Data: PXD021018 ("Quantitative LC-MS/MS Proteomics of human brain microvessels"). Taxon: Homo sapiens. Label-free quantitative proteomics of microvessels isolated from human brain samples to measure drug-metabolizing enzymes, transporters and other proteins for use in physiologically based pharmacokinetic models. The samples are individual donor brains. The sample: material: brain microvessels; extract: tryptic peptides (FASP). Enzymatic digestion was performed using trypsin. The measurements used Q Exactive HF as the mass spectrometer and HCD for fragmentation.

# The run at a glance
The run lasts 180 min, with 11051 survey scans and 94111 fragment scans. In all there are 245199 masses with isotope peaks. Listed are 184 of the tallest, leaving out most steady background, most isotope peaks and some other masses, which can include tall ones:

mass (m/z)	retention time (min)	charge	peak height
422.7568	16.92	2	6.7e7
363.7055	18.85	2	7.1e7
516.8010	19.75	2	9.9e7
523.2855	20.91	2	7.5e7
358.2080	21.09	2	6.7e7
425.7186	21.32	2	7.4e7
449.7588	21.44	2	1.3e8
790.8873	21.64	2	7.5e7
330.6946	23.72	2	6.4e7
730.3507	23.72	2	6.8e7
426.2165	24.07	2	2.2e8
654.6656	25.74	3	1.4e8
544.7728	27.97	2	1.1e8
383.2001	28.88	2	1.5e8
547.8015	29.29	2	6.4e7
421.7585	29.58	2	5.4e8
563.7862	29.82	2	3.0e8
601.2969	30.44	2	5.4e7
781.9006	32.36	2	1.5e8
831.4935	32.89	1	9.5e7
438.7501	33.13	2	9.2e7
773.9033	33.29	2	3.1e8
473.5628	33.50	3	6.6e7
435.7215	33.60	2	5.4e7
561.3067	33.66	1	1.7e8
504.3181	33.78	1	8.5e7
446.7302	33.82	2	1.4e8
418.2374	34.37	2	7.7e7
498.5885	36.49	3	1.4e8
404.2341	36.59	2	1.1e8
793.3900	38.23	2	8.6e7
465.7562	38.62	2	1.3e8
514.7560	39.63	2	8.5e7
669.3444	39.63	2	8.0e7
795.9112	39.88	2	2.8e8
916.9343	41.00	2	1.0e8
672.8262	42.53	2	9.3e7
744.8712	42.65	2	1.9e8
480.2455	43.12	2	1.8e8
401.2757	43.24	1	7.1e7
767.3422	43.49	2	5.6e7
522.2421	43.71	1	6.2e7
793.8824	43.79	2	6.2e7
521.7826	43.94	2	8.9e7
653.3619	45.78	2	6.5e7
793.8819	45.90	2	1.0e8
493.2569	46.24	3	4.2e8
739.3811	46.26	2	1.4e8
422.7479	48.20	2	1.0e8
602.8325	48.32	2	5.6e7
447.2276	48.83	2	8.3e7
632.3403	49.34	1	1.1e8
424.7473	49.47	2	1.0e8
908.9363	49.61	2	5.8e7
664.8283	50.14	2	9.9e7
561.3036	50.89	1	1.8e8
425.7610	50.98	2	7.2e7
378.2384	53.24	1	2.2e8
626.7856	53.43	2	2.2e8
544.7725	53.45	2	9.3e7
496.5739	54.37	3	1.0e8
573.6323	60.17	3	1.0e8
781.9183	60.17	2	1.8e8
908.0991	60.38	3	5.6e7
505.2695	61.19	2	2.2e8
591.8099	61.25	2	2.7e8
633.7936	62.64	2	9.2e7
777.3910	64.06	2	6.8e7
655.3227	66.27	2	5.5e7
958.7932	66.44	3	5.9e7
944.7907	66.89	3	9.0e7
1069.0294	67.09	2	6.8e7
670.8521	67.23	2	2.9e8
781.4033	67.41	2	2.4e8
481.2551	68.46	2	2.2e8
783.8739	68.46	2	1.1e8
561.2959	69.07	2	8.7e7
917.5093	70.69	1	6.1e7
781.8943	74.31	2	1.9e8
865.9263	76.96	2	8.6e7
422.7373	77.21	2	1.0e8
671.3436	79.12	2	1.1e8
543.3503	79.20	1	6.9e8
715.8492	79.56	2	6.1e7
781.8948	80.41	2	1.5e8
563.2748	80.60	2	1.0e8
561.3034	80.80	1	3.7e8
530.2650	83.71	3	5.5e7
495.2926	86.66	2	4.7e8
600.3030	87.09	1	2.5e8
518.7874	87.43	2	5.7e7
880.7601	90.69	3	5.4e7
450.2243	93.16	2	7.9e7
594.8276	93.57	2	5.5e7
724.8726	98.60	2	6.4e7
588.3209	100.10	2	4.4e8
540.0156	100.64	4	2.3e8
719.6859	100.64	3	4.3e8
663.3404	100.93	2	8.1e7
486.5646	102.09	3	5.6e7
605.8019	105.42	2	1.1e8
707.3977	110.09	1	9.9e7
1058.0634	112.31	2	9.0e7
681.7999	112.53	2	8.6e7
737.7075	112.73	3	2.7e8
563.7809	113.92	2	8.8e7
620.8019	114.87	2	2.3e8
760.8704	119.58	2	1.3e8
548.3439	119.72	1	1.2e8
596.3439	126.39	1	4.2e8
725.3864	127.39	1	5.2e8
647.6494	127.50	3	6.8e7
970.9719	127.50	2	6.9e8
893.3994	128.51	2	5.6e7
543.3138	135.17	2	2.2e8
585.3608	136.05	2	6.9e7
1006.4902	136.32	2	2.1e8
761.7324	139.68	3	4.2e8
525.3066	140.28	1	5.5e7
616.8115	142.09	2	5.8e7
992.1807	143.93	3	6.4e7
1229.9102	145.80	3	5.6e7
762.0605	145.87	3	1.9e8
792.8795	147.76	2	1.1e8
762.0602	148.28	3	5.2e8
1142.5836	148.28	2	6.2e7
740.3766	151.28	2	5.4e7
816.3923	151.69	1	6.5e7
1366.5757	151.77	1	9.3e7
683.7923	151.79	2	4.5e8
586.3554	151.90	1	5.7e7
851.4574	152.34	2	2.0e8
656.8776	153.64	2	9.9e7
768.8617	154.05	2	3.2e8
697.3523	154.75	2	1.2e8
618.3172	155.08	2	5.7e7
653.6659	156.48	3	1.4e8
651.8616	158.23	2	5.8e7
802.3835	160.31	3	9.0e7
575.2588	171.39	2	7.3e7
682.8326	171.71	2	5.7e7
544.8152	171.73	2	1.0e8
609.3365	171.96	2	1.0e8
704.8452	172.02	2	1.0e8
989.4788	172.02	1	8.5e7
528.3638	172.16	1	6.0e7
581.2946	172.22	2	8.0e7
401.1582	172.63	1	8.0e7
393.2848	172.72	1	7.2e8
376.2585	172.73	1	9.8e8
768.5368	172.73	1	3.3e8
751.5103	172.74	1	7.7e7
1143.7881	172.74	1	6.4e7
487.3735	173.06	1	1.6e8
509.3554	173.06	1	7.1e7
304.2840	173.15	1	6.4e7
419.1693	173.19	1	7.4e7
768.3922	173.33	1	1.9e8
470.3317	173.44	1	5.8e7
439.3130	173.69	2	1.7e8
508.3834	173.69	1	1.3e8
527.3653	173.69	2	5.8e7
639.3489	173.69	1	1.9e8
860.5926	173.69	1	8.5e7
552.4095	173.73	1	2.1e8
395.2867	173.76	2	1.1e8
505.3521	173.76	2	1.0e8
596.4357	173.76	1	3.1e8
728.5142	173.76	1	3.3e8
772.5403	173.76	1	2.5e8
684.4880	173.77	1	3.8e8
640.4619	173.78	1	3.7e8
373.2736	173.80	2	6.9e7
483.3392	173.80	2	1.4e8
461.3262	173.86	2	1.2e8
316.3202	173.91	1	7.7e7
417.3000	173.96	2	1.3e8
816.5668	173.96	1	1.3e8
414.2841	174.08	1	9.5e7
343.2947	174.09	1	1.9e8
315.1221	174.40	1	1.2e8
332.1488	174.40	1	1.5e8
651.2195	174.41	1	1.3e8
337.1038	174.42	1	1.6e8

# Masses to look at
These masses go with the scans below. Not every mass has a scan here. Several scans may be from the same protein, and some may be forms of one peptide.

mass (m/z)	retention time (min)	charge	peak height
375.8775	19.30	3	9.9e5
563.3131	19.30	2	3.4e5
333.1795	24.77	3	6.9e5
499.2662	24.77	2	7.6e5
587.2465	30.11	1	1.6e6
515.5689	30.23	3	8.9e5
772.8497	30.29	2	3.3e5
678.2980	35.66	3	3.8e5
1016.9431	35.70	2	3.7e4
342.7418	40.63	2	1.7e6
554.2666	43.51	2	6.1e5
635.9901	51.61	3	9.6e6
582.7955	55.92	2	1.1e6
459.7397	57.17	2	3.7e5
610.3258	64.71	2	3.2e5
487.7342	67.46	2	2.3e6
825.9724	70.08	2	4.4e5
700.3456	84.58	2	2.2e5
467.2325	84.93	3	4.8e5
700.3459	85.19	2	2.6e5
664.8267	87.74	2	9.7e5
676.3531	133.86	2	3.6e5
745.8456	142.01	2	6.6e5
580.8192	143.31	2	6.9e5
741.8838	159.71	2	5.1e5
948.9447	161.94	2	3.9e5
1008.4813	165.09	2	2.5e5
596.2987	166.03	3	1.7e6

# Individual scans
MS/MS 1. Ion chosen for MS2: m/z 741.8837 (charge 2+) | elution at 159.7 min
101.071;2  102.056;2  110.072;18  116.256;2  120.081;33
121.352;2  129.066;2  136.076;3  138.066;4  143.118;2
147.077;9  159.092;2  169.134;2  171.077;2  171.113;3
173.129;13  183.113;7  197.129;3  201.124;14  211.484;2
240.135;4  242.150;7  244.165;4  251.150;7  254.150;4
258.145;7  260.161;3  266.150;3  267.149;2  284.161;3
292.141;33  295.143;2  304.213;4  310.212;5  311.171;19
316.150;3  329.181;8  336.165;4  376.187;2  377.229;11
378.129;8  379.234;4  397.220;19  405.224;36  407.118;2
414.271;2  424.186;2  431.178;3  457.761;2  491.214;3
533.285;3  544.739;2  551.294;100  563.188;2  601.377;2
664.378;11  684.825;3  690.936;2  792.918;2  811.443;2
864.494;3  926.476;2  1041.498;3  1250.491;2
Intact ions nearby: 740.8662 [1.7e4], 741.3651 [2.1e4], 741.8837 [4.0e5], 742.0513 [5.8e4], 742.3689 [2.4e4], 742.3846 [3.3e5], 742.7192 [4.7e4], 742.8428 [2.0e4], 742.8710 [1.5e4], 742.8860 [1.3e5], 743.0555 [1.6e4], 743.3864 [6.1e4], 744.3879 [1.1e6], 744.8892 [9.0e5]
Proposed sequence: AGLSLDDFIPGHLQ
Confidence: near certain, 99%
From: Vinexin (SORBS3, O60504)
Matched peaks: y1 at 147.077, y2 at 260.161, y3 at 397.220, y5 at 551.294, y6 at 664.378, y7 at 811.443, y8 at 926.476, y9 at 1041.498, b2 at 129.066, b3 at 242.150, b4 at 329.181, b4-H2O at 311.171, a2 at 101.071, internal GL-CO at 143.118, internal GL at 171.113, internal LS-CO at 173.129, internal LS-H2O at 183.113, internal LS at 201.124, internal GLS-H2O at 240.135, internal HL at 251.150, internal GLS at 258.145, internal PGH at 292.141, internal SLD at 316.150, internal DFI at 376.187, internal DDF at 378.129, internal IPGH at 405.224, internal SLDD at 431.178, internal LDDF at 491.214, imm H at 110.072, imm F at 120.081

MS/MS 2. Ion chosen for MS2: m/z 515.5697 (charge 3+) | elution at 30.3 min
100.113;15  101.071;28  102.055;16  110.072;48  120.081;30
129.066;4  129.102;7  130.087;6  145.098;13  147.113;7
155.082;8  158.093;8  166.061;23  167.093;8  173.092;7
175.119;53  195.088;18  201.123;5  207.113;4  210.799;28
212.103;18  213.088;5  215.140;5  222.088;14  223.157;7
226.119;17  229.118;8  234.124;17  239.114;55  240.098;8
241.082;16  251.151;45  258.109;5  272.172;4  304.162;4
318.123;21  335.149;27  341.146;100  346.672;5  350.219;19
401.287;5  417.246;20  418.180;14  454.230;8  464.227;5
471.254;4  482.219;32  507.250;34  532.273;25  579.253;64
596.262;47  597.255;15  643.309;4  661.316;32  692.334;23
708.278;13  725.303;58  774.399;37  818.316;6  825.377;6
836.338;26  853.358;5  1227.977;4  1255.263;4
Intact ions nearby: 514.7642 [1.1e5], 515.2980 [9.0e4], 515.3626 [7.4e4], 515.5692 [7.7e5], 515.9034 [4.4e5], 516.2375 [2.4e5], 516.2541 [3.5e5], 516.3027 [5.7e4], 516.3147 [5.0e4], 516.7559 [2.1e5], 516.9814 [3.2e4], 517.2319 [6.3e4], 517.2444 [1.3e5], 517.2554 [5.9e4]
Proposed sequence: THPGADLQENFC(+57.02)R
Confidence: near certain, 99%
From: Prothrombin (F2, P00734)
Matched peaks: y1 at 175.119, y2 at 335.149, y3 at 482.219, y4 at 596.262, y5 at 725.303, y6 at 853.358, b2 at 239.114, b5 at 464.227, b6 at 579.253, b7 at 692.334, b7(2+) at 346.672, y1-NH3 at 158.093, y2-NH3 at 318.123, y5-NH3 at 708.278, y6-NH3 at 836.338, y6-H2O(2+) at 418.180, internal GA at 129.066, internal PG at 155.082, internal DL-CO at 201.123, internal PGA at 226.119, internal DL at 229.118, internal QE-H2O at 240.098, internal QE at 258.109, internal PGAD at 341.146, internal PGADL at 454.230, imm Q at 101.071, imm E at 102.055, imm H at 110.072, imm F at 120.081

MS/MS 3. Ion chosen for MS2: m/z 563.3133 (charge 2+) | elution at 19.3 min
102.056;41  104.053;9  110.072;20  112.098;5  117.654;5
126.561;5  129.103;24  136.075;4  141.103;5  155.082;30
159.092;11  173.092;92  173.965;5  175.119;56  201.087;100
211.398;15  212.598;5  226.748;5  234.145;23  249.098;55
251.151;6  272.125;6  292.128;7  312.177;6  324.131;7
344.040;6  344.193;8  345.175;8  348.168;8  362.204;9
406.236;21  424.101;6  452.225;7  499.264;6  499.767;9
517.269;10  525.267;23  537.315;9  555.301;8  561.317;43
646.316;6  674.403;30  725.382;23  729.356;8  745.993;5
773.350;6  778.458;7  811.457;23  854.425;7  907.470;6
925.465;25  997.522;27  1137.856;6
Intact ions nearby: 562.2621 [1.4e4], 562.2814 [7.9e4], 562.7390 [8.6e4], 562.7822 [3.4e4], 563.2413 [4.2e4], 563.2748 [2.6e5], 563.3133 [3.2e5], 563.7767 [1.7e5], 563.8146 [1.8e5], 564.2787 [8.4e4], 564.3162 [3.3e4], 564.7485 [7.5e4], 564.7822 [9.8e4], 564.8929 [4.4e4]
Proposed sequence: KGEHIC(+57.02)LIR
Confidence: near certain, 98%
From: Vinexin (SORBS3, O60504)
Matched peaks: y1 at 175.119, y4 at 561.317, y5 at 674.403, y6 at 811.457, y6(2+) at 406.236, y8 at 997.522, y8(2+) at 499.264, b4 at 452.225, internal GEH at 324.131, imm E at 102.056, imm H at 110.072
Looks chimeric with: AEAESLYQSK, charge 2, m/z 563.27; its peaks: b2 at 201.087, y2 at 234.145, b3 at 272.125, y3 at 362.204, y4 at 525.267, y6 at 725.382, y7 at 854.425, y8 at 925.465

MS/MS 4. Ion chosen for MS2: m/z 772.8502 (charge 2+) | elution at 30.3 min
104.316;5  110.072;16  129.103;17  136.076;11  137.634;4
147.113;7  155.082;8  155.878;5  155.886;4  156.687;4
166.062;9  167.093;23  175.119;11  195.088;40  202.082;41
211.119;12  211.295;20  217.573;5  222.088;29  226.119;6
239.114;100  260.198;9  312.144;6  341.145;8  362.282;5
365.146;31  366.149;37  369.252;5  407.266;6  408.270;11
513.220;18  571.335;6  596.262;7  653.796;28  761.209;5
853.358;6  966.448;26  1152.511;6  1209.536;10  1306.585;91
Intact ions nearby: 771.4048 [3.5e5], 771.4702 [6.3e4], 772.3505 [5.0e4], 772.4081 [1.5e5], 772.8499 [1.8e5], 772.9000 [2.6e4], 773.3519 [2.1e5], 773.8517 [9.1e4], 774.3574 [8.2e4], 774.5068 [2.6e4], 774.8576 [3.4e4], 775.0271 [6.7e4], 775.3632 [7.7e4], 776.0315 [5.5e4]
Same neutral mass as scan 2, in a different charge state and at about the same time. The peaks in common include that scan's b2, y1, y4 and y6.
Proposed sequence: THPGADLQENFC(+57.02)R
Confidence: near certain, 99%
From: Prothrombin (F2, P00734)
Matched peaks: y1 at 175.119, y4 at 596.262, y6 at 853.358, y7 at 966.448, y9 at 1152.511, y10 at 1209.536, y11 at 1306.585, y11(2+) at 653.796, b2 at 239.114, a2 at 211.119, internal PG at 155.082, internal PGA at 226.119, internal PGAD at 341.145, imm H at 110.072

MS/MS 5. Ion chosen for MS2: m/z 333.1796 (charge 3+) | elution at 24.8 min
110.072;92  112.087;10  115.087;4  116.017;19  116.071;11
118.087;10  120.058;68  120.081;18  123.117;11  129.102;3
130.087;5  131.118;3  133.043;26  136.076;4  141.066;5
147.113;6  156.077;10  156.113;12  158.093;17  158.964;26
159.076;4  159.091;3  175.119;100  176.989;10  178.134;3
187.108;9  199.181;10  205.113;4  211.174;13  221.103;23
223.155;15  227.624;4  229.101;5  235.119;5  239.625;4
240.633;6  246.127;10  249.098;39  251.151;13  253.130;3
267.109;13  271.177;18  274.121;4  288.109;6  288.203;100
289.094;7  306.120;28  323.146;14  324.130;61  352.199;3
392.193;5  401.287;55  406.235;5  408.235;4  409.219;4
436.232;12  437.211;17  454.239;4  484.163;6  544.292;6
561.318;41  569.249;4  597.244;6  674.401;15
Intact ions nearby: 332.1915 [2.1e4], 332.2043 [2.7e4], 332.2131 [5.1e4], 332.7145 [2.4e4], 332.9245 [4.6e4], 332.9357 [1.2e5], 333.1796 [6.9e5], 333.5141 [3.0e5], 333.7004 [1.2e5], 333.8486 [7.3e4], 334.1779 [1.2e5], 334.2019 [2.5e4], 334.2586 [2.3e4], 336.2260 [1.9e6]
Compared with scan 3, this peptide measures about 128.10 Da lighter. Recurring here: scan 3's y1, y4, y5 and y6(2+). Moved by the same mass: scan 3's b4 to 324.130 (b3 here).
Proposed sequence: GEHIC(+57.02)LIR
Confidence: near certain, 99%
From: Vinexin (SORBS3, O60504)
Matched peaks: y1 at 175.119, y2 at 288.203, y3 at 401.287, y4 at 561.318, y5 at 674.401, y6(2+) at 406.235, b3 at 324.130, b4 at 437.211, b5 at 597.244, y1-NH3 at 158.093, y2-NH3 at 271.177, y4-NH3 at 544.292, b3-H2O at 306.120, a2 at 159.076, a4 at 409.219, a5 at 569.249, internal HI-CO at 223.155, internal IC(+57.02)-CO at 246.127, internal EH-H2O at 249.098, internal HI at 251.151, internal EH at 267.109, internal IC(+57.02) at 274.121, imm H at 110.072, imm R-NH3 at 112.087, imm C(cam) at 133.043

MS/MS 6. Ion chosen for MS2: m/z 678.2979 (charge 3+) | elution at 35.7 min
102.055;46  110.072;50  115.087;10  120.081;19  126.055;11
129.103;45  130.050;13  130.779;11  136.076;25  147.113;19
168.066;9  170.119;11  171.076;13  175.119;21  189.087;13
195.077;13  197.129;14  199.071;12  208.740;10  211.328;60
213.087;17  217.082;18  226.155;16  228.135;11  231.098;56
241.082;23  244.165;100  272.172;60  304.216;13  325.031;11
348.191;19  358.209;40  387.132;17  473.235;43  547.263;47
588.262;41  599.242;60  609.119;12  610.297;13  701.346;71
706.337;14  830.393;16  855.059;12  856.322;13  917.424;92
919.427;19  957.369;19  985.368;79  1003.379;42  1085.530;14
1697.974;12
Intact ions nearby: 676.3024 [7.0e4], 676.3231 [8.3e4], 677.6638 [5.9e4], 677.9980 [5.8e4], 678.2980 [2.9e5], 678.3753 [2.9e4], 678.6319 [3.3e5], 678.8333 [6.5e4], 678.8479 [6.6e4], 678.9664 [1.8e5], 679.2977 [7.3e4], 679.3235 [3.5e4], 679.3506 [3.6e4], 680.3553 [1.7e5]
Proposed sequence: EESDRPC(+57.02)EISEIDDNPK
Confidence: near certain, 99%
From: Opalin (OPALIN, Q96PE5)
Matched peaks: y1 at 147.113, y2 at 244.165, y3 at 358.209, y4 at 473.235, y5 at 588.262, y6 at 701.346, y7 at 830.393, y8 at 917.424, b8 at 1003.379, y1-H2O at 129.103, y2-H2O at 226.155, b2-H2O at 241.082, b5-H2O at 599.242, b7-H2O at 856.322, b8-H2O at 985.368, a1 at 102.055, a2 at 231.098, internal ES-CO at 189.087, internal ES-H2O at 199.071, internal ES at 217.082, internal PC(+57.02)E at 387.132

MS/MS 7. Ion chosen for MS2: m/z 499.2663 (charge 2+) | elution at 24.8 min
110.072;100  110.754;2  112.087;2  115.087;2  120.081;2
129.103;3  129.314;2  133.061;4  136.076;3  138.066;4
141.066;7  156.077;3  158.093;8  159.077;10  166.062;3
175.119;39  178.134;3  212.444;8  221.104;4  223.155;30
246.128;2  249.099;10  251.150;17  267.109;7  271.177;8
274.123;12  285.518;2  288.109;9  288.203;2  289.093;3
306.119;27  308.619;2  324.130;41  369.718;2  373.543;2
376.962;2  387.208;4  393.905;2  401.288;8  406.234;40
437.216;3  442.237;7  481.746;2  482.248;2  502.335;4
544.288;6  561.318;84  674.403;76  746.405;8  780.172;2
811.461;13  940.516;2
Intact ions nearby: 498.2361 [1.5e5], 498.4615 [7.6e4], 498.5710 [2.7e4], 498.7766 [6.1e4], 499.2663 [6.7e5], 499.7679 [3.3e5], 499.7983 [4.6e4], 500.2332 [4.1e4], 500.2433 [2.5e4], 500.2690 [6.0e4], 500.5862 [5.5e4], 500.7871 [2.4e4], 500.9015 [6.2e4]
Same neutral mass as scan 5, at another charge and at about the same time. The peaks in common include that scan's b3, b4, y1, y2, y3, y4, y5 and y6(2+).
Proposed sequence: GEHIC(+57.02)LIR
Confidence: near certain, 99%
From: Vinexin (SORBS3, O60504)
Matched peaks: y1 at 175.119, y2 at 288.203, y3 at 401.288, y4 at 561.318, y5 at 674.403, y6 at 811.461, y6(2+) at 406.234, b3 at 324.130, b4 at 437.216, y1-NH3 at 158.093, y2-NH3 at 271.177, y4-NH3 at 544.288, b3-H2O at 306.119, a2 at 159.077, internal HI-CO at 223.155, internal IC(+57.02)-CO at 246.128, internal EH-H2O at 249.099, internal HI at 251.150, internal EH at 267.109, internal IC(+57.02) at 274.123, internal IC(+57.02)L at 387.208, imm H at 110.072, imm R-NH3 at 112.087

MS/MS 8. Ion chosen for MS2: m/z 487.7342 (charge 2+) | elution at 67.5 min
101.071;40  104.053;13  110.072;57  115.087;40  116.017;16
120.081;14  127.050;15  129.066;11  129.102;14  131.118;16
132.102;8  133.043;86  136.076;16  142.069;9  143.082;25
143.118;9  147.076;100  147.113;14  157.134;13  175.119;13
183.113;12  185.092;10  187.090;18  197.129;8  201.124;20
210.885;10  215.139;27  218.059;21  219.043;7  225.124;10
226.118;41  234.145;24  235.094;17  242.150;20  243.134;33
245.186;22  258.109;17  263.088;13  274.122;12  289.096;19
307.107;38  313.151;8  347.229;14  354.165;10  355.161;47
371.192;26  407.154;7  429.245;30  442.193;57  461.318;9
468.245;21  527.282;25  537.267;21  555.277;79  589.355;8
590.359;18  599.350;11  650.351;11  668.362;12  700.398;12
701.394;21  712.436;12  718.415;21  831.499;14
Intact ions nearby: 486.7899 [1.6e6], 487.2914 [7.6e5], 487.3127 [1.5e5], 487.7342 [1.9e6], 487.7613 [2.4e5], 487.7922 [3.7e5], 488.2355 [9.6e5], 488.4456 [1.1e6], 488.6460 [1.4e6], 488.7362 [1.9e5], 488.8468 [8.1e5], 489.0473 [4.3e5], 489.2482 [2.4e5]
Proposed sequence: SPQELLC(+57.02)GA
Confidence: near certain, 99%
From: Prothrombin (F2, P00734)
Matched peaks: y2 at 147.076, y3 at 307.107, b2 at 185.092, b3 at 313.151, b4 at 442.193, b5 at 555.277, b6 at 668.362, y2-H2O at 129.066, y3-H2O at 289.096, b5-H2O at 537.267, b6-H2O at 650.351, a5 at 527.282, internal PQE at 355.161, internal QEL at 371.192, internal PQEL at 468.245, imm Q at 101.071, imm C(cam) at 133.043

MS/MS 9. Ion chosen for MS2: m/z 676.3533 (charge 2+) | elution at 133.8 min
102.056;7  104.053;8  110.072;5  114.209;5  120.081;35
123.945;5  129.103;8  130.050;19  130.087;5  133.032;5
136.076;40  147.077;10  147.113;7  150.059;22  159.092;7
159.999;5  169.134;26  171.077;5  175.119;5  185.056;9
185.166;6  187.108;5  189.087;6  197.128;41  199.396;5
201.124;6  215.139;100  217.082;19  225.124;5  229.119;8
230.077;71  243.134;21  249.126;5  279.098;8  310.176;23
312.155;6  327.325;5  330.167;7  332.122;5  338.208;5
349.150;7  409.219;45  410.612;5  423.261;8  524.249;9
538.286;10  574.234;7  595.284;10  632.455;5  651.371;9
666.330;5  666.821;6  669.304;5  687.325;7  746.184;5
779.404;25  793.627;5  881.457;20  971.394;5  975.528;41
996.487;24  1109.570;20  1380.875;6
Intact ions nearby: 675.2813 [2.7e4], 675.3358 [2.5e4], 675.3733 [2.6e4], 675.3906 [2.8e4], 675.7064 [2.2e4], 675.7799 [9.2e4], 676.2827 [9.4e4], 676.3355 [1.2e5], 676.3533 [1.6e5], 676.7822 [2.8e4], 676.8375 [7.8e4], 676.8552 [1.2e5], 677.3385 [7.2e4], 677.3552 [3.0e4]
Proposed sequence: ELLDTELDLYK
Confidence: near certain, 99%
From: RNA-binding protein 26 (RBM26, Q5T8P6)
Matched peaks: y1 at 147.113, y2 at 310.176, y3 at 423.261, y4 at 538.286, y5 at 651.371, y7 at 881.457, y8 at 996.487, y9 at 1109.570, b2 at 243.134, y1-H2O at 129.103, y1-NH3 at 130.087, b2-H2O at 225.124, b3-H2O at 338.208, a1 at 102.056, a2 at 215.139, internal LDT-H2O at 312.155, internal LDT at 330.167, imm Y at 136.076

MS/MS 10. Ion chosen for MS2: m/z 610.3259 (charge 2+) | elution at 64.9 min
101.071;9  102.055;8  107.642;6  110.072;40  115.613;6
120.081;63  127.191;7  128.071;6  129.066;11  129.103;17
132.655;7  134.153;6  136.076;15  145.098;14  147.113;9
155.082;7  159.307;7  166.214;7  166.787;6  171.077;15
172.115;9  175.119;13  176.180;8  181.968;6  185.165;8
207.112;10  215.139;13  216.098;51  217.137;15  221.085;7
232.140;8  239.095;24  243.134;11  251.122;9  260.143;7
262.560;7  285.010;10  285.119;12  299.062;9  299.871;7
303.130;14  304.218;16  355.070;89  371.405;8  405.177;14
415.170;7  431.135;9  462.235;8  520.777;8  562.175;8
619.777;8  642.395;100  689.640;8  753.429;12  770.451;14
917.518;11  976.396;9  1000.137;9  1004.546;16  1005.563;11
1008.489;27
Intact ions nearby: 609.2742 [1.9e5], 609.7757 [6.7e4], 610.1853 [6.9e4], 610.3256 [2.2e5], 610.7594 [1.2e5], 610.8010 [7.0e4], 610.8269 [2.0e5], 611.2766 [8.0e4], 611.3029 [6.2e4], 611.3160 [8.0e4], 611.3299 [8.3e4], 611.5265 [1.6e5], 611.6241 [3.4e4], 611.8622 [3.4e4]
Proposed sequence: TNSFQPSLLGR
Confidence: near certain, 99%
From: Double-stranded RNA-specific adenosine deaminase (ADAR, P55265)
Matched peaks: y1 at 175.119, y2 at 232.140, y6 at 642.395, y7 at 770.451, y8 at 917.518, y9 at 1004.546, b2 at 216.098, b3 at 303.130, y7-NH3 at 753.429, b3-H2O at 285.119, imm Q at 101.071, imm F at 120.081

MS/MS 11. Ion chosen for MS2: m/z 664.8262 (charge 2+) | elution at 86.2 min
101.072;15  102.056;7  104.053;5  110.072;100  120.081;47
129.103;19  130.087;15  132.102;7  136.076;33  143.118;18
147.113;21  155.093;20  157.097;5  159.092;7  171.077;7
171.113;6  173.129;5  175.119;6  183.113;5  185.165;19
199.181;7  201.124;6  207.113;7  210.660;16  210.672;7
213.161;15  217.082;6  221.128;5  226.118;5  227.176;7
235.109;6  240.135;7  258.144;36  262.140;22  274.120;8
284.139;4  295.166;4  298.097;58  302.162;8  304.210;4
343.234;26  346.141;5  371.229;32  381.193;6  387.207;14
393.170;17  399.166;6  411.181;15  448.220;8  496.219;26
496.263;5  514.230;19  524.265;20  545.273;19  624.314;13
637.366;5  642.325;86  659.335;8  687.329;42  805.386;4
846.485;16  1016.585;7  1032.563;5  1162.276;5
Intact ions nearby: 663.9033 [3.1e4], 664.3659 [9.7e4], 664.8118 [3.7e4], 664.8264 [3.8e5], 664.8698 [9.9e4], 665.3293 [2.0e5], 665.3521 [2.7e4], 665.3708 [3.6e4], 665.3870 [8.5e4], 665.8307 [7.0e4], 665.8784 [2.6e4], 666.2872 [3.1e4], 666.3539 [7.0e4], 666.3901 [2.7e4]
Proposed sequence: HC(+57.02)LLYPPWDK
Confidence: near certain, 99%
From: Prothrombin (F2, P00734)
Matched peaks: y1 at 147.113, y2 at 262.140, y3 at 448.220, y4 at 545.273, y5 at 642.325, y6 at 805.386, b2 at 298.097, b3 at 411.181, b4 at 524.265, b5 at 687.329, y1-H2O at 129.103, y1-NH3 at 130.087, y5-H2O at 624.314, b3-H2O at 393.170, a5 at 659.335, internal LL-CO at 199.181, internal LL at 227.176, internal C(+57.02)L at 274.120, internal PW at 284.139, internal PPW at 381.193, internal C(+57.02)LL at 387.207, internal PWD at 399.166, internal PPWD at 496.219, imm H at 110.072, imm Y at 136.076, imm W at 159.092

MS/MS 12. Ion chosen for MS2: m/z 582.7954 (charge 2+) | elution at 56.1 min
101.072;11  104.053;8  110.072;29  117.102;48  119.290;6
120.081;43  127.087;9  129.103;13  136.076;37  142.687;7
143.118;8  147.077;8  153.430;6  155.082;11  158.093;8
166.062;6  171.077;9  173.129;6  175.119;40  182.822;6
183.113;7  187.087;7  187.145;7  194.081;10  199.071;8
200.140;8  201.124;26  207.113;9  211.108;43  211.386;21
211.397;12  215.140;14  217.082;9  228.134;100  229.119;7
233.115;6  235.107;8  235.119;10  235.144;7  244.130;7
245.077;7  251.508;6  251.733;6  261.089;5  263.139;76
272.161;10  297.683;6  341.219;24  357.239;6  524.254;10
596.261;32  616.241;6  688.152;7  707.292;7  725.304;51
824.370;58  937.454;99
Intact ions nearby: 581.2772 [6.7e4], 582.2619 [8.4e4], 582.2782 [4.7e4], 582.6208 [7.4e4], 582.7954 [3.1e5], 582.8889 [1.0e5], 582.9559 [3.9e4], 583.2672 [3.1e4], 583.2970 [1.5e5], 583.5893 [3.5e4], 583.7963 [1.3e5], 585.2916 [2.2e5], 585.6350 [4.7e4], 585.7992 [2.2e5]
Proposed sequence: VQLVENFC(+57.02)R
Confidence: near certain, 99%
From: Prothrombin (F2, P00734)
Matched peaks: y1 at 175.119, y4 at 596.261, y5 at 725.304, y6 at 824.370, y7 at 937.454, b2 at 228.134, b3 at 341.219, y1-NH3 at 158.093, y5-H2O at 707.292, y8-H2O(2+) at 524.254, b2-NH3 at 211.108, a2 at 200.140, internal VE-CO at 201.124, internal VE at 229.119, imm Q at 101.072, imm F at 120.081

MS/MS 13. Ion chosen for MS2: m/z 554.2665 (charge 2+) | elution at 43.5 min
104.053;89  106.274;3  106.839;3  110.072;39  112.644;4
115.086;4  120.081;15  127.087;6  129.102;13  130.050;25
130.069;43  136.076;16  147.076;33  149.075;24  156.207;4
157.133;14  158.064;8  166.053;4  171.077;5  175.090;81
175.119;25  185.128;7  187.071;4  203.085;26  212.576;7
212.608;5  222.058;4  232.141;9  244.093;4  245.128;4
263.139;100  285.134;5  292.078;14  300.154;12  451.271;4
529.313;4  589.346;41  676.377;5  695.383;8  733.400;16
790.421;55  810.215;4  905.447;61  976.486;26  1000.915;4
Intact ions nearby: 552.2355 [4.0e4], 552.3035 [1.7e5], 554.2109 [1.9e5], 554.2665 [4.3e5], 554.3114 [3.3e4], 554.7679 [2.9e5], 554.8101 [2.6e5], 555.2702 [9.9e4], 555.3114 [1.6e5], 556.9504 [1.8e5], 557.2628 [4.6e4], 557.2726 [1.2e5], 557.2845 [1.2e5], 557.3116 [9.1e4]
Proposed sequence: MADGGSPFLGR
Confidence: near certain, 99%
From: Vinexin (SORBS3, O60504)
Matched peaks: y1 at 175.119, y2 at 232.141, y5 at 589.346, y6 at 676.377, y7 at 733.400, y8 at 790.421, y9 at 905.447, y10 at 976.486, b2 at 203.085, a2 at 175.090, internal AD at 187.071, internal ADG at 244.093, internal PF at 245.128, imm M at 104.053, imm F at 120.081

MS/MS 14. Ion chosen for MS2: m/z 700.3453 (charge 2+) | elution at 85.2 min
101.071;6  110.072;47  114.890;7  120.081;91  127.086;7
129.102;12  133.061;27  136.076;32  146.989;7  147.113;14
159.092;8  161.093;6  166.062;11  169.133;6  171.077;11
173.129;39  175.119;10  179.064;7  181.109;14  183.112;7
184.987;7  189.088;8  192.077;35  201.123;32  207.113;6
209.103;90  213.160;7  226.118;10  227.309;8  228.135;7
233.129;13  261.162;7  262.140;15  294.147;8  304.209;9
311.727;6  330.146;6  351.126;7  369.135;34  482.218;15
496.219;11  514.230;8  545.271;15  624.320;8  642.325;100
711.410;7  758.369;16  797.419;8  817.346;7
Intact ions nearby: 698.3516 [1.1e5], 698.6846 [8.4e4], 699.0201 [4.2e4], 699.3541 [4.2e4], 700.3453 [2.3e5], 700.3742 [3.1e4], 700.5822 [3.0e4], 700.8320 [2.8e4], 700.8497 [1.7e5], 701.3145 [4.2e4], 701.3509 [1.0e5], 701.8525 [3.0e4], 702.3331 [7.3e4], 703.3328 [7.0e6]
Compared with scan 11, the neutral mass is about 71.04 Da heavier. The peaks in common include scan 11's y1, y2, y4 and y5. Shifted by that mass: scan 11's b2 to 369.135 (b3 here), b3 to 482.218 (b4 here), b5 to 758.369 (b6 here).
Proposed sequence: AHC(+57.02)LLYPPWDK
Confidence: near certain, 99%
From: Prothrombin (F2, P00734)
Matched peaks: y1 at 147.113, y2 at 262.140, y4 at 545.271, y5 at 642.325, b2 at 209.103, b3 at 369.135, b4 at 482.218, b6 at 758.369, y1-H2O at 129.102, y5-H2O at 624.320, b3-H2O at 351.126, a2 at 181.109, internal PPWD at 496.219, imm H at 110.072, imm Y at 136.076, imm W at 159.092

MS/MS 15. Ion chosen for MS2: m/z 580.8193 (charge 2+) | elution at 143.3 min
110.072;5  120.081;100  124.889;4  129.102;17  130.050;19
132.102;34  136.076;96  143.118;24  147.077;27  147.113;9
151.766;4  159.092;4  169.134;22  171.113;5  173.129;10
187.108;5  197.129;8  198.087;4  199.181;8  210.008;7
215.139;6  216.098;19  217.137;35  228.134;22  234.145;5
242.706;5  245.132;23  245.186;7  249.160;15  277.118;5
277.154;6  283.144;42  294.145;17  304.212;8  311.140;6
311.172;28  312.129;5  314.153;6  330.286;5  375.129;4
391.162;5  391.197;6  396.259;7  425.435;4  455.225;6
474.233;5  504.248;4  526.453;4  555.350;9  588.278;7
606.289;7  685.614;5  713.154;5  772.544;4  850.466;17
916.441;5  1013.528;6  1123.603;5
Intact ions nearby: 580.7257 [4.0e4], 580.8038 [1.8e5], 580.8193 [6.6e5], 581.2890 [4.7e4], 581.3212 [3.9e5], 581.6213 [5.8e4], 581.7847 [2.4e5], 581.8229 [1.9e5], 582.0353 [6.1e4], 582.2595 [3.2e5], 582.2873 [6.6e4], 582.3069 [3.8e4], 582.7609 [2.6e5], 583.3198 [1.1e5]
Proposed sequence: YLNTNPVGGLL
Confidence: likely, 80%
From: Double-stranded RNA-specific adenosine deaminase (ADAR, P55265), if the peptide is right
Matched peaks: y1 at 132.102, y2 at 245.186, y6 at 555.350, b2 at 277.154, b3 at 391.197, b5 at 606.289, b4-H2O at 474.233, b5-H2O at 588.278, a2 at 249.160, internal GGL at 228.134, internal NPV at 311.172, imm Y at 136.076

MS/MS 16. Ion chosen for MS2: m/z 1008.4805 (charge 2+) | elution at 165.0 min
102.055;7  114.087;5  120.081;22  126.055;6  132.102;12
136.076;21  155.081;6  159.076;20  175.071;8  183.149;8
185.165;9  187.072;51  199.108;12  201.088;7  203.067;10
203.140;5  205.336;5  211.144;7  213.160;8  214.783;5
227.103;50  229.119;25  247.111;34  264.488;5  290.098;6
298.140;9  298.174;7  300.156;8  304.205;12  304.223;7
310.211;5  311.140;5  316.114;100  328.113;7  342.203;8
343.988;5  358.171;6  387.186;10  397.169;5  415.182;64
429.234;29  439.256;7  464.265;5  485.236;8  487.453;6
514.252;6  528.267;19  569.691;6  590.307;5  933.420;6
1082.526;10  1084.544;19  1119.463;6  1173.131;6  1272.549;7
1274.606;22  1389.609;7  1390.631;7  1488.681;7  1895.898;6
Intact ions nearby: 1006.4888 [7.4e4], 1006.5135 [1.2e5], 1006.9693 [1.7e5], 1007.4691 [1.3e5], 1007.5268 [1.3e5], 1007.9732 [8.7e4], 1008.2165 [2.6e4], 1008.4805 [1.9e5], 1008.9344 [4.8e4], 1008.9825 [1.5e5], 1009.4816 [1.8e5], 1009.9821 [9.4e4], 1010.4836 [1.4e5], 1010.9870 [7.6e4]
Proposed sequence: DAEVIVDWRPLDDALDSS
Confidence: very likely, 90%
From: TBC1 domain family member 15 (TBC1D15, Q8TC07)
Matched peaks: y11 at 1274.606, b2 at 187.072, b3 at 316.114, b4 at 415.182, b5 at 528.267, b9 at 1084.544, y2-H2O at 175.071, y3-H2O at 290.098, b4-H2O at 397.169, a2 at 159.076, a4 at 387.186, internal PL-CO at 183.149, internal VI-CO at 185.165, internal AE at 201.088, internal DS at 203.067, internal PL at 211.144, internal VI at 213.160, internal EV at 229.119, internal AEV at 300.156, internal EVI at 342.203, imm E at 102.055

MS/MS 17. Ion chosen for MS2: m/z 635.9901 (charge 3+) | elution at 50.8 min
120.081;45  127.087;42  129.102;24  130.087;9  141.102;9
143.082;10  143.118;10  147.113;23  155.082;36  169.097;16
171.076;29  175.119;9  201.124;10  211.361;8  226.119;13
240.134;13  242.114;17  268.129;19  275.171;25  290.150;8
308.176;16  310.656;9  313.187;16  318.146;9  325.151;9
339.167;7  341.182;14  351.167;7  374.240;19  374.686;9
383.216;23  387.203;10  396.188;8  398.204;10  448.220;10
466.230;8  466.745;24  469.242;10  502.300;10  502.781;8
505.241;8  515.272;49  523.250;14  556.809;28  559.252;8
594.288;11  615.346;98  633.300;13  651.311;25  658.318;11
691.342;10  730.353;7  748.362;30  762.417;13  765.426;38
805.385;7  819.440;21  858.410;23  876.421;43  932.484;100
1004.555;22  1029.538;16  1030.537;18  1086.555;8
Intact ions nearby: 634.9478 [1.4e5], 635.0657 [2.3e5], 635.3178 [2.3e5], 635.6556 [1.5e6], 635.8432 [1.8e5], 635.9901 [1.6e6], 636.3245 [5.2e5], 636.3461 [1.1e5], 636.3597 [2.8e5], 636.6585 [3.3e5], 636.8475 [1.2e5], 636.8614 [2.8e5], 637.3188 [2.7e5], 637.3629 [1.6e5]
Proposed sequence: LGC(+57.02)QLFRGPSRGQGSER isolated at M+1
Confidence: long shot, 30%
From: Zinc finger protein 296 (ZNF296, Q8WUU4), if the peptide is right
Matched peaks: y1 at 175.119, y4 at 448.220, y6 at 633.300, b8 at 932.484, b8(2+) at 466.745, b9 at 1029.538, b9(2+) at 515.272, y5-NH3 at 559.252, a2 at 143.118, internal GPS at 242.114, imm F at 120.081, b9 13C at 1030.537

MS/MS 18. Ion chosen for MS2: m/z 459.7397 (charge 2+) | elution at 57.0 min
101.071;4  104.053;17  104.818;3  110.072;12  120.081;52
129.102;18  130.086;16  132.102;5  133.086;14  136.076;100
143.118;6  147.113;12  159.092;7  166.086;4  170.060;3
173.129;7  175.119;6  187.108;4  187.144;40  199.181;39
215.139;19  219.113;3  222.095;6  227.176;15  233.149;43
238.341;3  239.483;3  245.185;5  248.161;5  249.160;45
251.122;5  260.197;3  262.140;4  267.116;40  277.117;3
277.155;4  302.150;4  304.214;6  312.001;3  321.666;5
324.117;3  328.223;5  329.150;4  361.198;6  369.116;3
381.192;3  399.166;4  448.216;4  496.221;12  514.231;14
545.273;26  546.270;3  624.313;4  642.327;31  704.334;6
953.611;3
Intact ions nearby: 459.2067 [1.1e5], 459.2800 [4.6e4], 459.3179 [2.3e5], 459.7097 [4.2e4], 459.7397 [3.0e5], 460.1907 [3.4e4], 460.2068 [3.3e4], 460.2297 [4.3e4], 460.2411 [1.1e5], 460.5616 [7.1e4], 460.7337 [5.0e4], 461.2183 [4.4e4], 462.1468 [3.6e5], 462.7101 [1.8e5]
Relative to scan 11, the neutral mass is about 410.17 Da lighter. The peaks in common include that scan's y1, y2, y3, y4 and y5. Shifted by that mass: scan 11's b5 to 277.155 (b2 here).
Proposed sequence: LYPPWDK
Confidence: near certain, 98%
From: Prothrombin (F2, P00734)
Matched peaks: y1 at 147.113, y2 at 262.140, y3 at 448.216, y4 at 545.273, y5 at 642.327, y5(2+) at 321.666, b2 at 277.155, y1-H2O at 129.102, y1-NH3 at 130.086, y5-H2O at 624.313, a2 at 249.160, internal PPW at 381.192, internal PWD at 399.166, internal PPWD at 496.221, imm Y at 136.076, imm W at 159.092

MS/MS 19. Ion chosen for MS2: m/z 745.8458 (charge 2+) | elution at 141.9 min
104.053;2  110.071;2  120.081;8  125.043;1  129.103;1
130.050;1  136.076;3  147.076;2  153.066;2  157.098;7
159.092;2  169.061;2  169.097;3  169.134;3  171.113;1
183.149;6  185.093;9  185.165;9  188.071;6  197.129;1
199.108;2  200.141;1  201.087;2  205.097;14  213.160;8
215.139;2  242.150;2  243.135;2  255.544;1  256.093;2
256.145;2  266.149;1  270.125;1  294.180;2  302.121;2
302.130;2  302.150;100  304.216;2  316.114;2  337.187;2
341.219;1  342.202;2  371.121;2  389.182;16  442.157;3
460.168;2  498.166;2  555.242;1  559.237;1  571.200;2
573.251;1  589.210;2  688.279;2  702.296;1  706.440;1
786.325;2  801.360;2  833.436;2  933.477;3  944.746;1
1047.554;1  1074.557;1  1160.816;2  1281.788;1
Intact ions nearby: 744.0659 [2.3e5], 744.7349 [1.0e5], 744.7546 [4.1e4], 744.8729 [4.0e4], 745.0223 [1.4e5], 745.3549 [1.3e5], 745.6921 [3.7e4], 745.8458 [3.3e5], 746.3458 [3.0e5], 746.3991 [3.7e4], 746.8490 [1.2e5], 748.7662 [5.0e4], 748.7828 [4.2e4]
Proposed sequence: IVEGSDAEIGMSPW
Confidence: likely, 80%
From: Prothrombin (F2, P00734), if the peptide is right
Matched peaks: y1 at 205.097, y2 at 302.150, y3 at 389.182, b2 at 213.160, b3 at 342.202, b8 at 801.360, y5-H2O at 559.237, a2 at 185.165, internal SP-CO at 157.098, internal IG at 171.113, internal SP at 185.093, internal AE at 201.087, internal EI-CO at 215.139, internal EI at 243.135, internal DAE at 316.114, imm M at 104.053, imm W at 159.092

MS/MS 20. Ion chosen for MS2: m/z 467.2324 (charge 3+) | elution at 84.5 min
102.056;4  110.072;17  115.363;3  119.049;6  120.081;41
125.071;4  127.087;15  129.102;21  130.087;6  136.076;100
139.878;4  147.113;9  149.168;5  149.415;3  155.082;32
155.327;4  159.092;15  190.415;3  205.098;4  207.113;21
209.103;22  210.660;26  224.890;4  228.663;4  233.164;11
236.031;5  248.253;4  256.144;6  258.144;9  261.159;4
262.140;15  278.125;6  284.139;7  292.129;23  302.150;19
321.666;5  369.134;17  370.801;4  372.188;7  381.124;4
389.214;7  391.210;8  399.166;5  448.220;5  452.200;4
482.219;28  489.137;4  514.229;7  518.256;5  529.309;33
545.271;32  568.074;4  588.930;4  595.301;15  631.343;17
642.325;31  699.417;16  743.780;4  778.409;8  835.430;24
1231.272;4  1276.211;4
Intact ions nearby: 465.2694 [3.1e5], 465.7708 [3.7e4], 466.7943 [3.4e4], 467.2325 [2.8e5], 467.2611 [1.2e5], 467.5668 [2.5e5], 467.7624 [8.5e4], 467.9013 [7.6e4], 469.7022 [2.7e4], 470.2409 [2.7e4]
Same neutral mass as scan 14, at another charge. Shared peaks include that scan's b2, b3, b4, y1, y2, y4 and y5.
Proposed sequence: AHC(+57.02)LLYPPWDK
Confidence: near certain, 99%
From: Prothrombin (F2, P00734)
Matched peaks: y1 at 147.113, y2 at 262.140, y3 at 448.220, y4 at 545.271, y5 at 642.325, y5(2+) at 321.666, b2 at 209.103, b3 at 369.134, b4 at 482.219, b5 at 595.301, y1-H2O at 129.102, y1-NH3 at 130.087, internal PW-CO at 256.144, internal PW at 284.139, internal PWD at 399.166, imm H at 110.072, imm Y at 136.076, imm W at 159.092

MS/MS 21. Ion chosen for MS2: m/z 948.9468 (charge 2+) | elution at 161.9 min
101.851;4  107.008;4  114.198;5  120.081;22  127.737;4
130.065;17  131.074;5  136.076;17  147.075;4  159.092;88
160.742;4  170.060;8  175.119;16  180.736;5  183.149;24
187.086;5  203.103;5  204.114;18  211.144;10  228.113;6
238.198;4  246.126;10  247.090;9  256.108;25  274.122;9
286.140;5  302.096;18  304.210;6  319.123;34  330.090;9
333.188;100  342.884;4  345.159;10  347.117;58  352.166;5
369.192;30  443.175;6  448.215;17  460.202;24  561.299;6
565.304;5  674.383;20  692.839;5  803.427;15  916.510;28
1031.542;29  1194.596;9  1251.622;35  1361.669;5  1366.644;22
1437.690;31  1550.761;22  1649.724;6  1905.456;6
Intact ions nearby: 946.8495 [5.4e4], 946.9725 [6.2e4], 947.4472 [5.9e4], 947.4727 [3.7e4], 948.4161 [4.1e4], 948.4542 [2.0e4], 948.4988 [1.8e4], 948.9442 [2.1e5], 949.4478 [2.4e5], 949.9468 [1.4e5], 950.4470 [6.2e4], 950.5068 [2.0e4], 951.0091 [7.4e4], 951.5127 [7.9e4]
Proposed sequence: WC(+57.02)LADGYDLEILDGTR
Confidence: near certain, 99%
From: Double-stranded RNA-specific adenosine deaminase (ADAR, P55265)
Matched peaks: y1 at 175.119, y3 at 333.188, y4 at 448.215, y5 at 561.299, y6 at 674.383, y7 at 803.427, y8 at 916.510, y9 at 1031.542, y10 at 1194.596, y11 at 1251.622, y12 at 1366.644, y13 at 1437.690, y14 at 1550.761, b2 at 347.117, b3 at 460.202, a2 at 319.123, internal C(+57.02)L-CO at 246.126, internal C(+57.02)L at 274.122, internal LDG at 286.140, internal C(+57.02)LA at 345.159, imm Y at 136.076, imm W at 159.092

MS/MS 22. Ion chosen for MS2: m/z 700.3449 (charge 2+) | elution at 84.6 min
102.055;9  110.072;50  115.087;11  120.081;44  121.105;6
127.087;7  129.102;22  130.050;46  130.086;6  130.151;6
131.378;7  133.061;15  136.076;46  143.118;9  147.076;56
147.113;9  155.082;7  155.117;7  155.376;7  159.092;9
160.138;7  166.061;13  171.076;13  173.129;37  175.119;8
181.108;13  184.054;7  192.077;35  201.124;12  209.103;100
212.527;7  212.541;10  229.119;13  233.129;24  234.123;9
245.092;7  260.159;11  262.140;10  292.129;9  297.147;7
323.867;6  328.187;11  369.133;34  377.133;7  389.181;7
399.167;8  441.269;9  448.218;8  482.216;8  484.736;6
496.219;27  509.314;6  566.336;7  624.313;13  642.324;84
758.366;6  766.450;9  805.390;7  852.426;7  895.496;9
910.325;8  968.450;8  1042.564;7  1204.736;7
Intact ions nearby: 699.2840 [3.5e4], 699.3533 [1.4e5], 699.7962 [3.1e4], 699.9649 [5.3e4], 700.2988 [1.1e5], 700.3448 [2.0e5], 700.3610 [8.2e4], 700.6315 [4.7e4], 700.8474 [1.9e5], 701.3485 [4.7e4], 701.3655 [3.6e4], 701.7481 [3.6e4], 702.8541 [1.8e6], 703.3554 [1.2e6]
Same neutral mass as scan 20, at another charge and at about the same time. Recurring here: scan 20's b2, b3, b4, y1, y2, y3 and y5.
Proposed sequence: AHC(+57.02)LLYPPWDK
Confidence: near certain, 99%
From: Prothrombin (F2, P00734)
Matched peaks: y1 at 147.113, y2 at 262.140, y3 at 448.218, y5 at 642.324, y6 at 805.390, b2 at 209.103, b3 at 369.133, b4 at 482.216, b6 at 758.366, y1-H2O at 129.102, y1-NH3 at 130.086, y5-H2O at 624.313, a2 at 181.108, internal PWD at 399.167, internal PPWD at 496.219, imm H at 110.072, imm Y at 136.076, imm W at 159.092

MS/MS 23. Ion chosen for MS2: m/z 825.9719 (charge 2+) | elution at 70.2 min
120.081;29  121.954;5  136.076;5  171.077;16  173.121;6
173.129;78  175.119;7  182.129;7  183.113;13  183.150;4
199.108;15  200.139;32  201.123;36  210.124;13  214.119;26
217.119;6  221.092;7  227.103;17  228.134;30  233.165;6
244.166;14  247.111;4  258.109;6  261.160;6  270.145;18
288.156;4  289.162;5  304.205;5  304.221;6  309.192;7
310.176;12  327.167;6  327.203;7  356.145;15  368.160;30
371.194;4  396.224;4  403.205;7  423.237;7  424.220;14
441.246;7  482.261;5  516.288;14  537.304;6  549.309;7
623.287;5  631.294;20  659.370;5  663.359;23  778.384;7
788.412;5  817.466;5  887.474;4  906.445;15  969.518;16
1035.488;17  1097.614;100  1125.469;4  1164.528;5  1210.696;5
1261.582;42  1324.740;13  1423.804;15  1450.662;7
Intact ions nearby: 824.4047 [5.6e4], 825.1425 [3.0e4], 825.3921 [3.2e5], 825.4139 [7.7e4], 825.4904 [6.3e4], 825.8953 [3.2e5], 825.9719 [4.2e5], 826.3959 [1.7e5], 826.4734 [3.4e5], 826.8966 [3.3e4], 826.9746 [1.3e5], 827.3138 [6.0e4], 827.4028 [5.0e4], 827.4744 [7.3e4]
Proposed sequence: QVVNLPIVERPVC(+57.02)K
Confidence: likely, 75%
Other possibilities: QVVNLPLVERPVC(+57.02)K, long shot, 25%
The I/L forms fit the peaks equally well.
From: Prothrombin (F2, P00734)
Matched peaks (top candidate): y5 at 659.370, y6 at 788.412, y7 at 887.474, y9 at 1097.614, y9(2+) at 549.309, y10 at 1210.696, y11 at 1324.740, y12 at 1423.804, b2 at 228.134, b3 at 327.203, b4 at 441.246, b2-H2O at 210.124, b3-H2O at 309.192, b3-NH3 at 310.176, b4-H2O at 423.237, b4-NH3 at 424.220, b5-NH3 at 537.304, a2 at 200.139, parent-NH3(2+) at 817.466

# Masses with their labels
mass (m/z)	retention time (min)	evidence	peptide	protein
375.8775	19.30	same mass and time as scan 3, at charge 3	KGEHIC(+57.02)LIR	SORBS3
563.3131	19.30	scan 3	KGEHIC(+57.02)LIR	SORBS3
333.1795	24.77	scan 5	GEHIC(+57.02)LIR	SORBS3
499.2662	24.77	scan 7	GEHIC(+57.02)LIR	SORBS3
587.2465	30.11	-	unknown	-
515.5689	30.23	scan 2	THPGADLQENFC(+57.02)R	F2
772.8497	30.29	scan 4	THPGADLQENFC(+57.02)R	F2
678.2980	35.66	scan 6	EESDRPC(+57.02)EISEIDDNPK	OPALIN
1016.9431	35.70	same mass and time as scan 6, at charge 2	EESDRPC(+57.02)EISEIDDNPK	OPALIN
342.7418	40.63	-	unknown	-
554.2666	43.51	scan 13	MADGGSPFLGR	SORBS3
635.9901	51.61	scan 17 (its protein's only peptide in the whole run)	LGC(+57.02)QLFRGPSRGQGSER isolated at M+1 (only a guess)	ZNF296, if the peptide is right (rests on one peptide)
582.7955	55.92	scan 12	VQLVENFC(+57.02)R	F2
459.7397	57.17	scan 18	LYPPWDK	F2
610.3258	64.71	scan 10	TNSFQPSLLGR	ADAR
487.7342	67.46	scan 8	SPQELLC(+57.02)GA	F2
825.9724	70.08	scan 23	QVVNLPIVERPVC(+57.02)K (I or L uncertain)	F2
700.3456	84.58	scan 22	AHC(+57.02)LLYPPWDK	F2
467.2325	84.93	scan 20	AHC(+57.02)LLYPPWDK	F2
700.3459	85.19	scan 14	AHC(+57.02)LLYPPWDK	F2
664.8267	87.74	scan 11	HC(+57.02)LLYPPWDK	F2
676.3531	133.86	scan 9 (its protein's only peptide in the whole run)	ELLDTELDLYK	RBM26 (rests on one peptide)
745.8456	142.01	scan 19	IVEGSDAEIGMSPW (uncertain)	F2, if the peptide is right
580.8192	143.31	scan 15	YLNTNPVGGLL (uncertain)	ADAR, if the peptide is right
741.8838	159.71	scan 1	AGLSLDDFIPGHLQ	SORBS3
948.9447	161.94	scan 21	WC(+57.02)LADGYDLEILDGTR	ADAR
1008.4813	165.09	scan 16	DAEVIVDWRPLDDALDSS	TBC1D15
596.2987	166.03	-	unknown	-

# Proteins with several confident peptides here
- Scans 1, 3, 5, 7 and 13: 4 peptides of Vinexin (SORBS3, O60504). These scans cover residues 10-23, 343-353 and 477-485 of its 671 residues.
- Scans 2, 4, 8, 11, 12, 14, 18, 20, 22 and 23: 7 peptides of Prothrombin (F2, P00734). These scans cover residues 146-158, 255-263, 385-393, 405-415 and 524-537 of its 622 residues. Scan 19 may belong here too.
- Scans 10 and 21: 2 peptides of Double-stranded RNA-specific adenosine deaminase (ADAR, P55265). These scans cover residues 856-866 and 1128-1143 of its 1226 residues. Scan 15 may belong here too.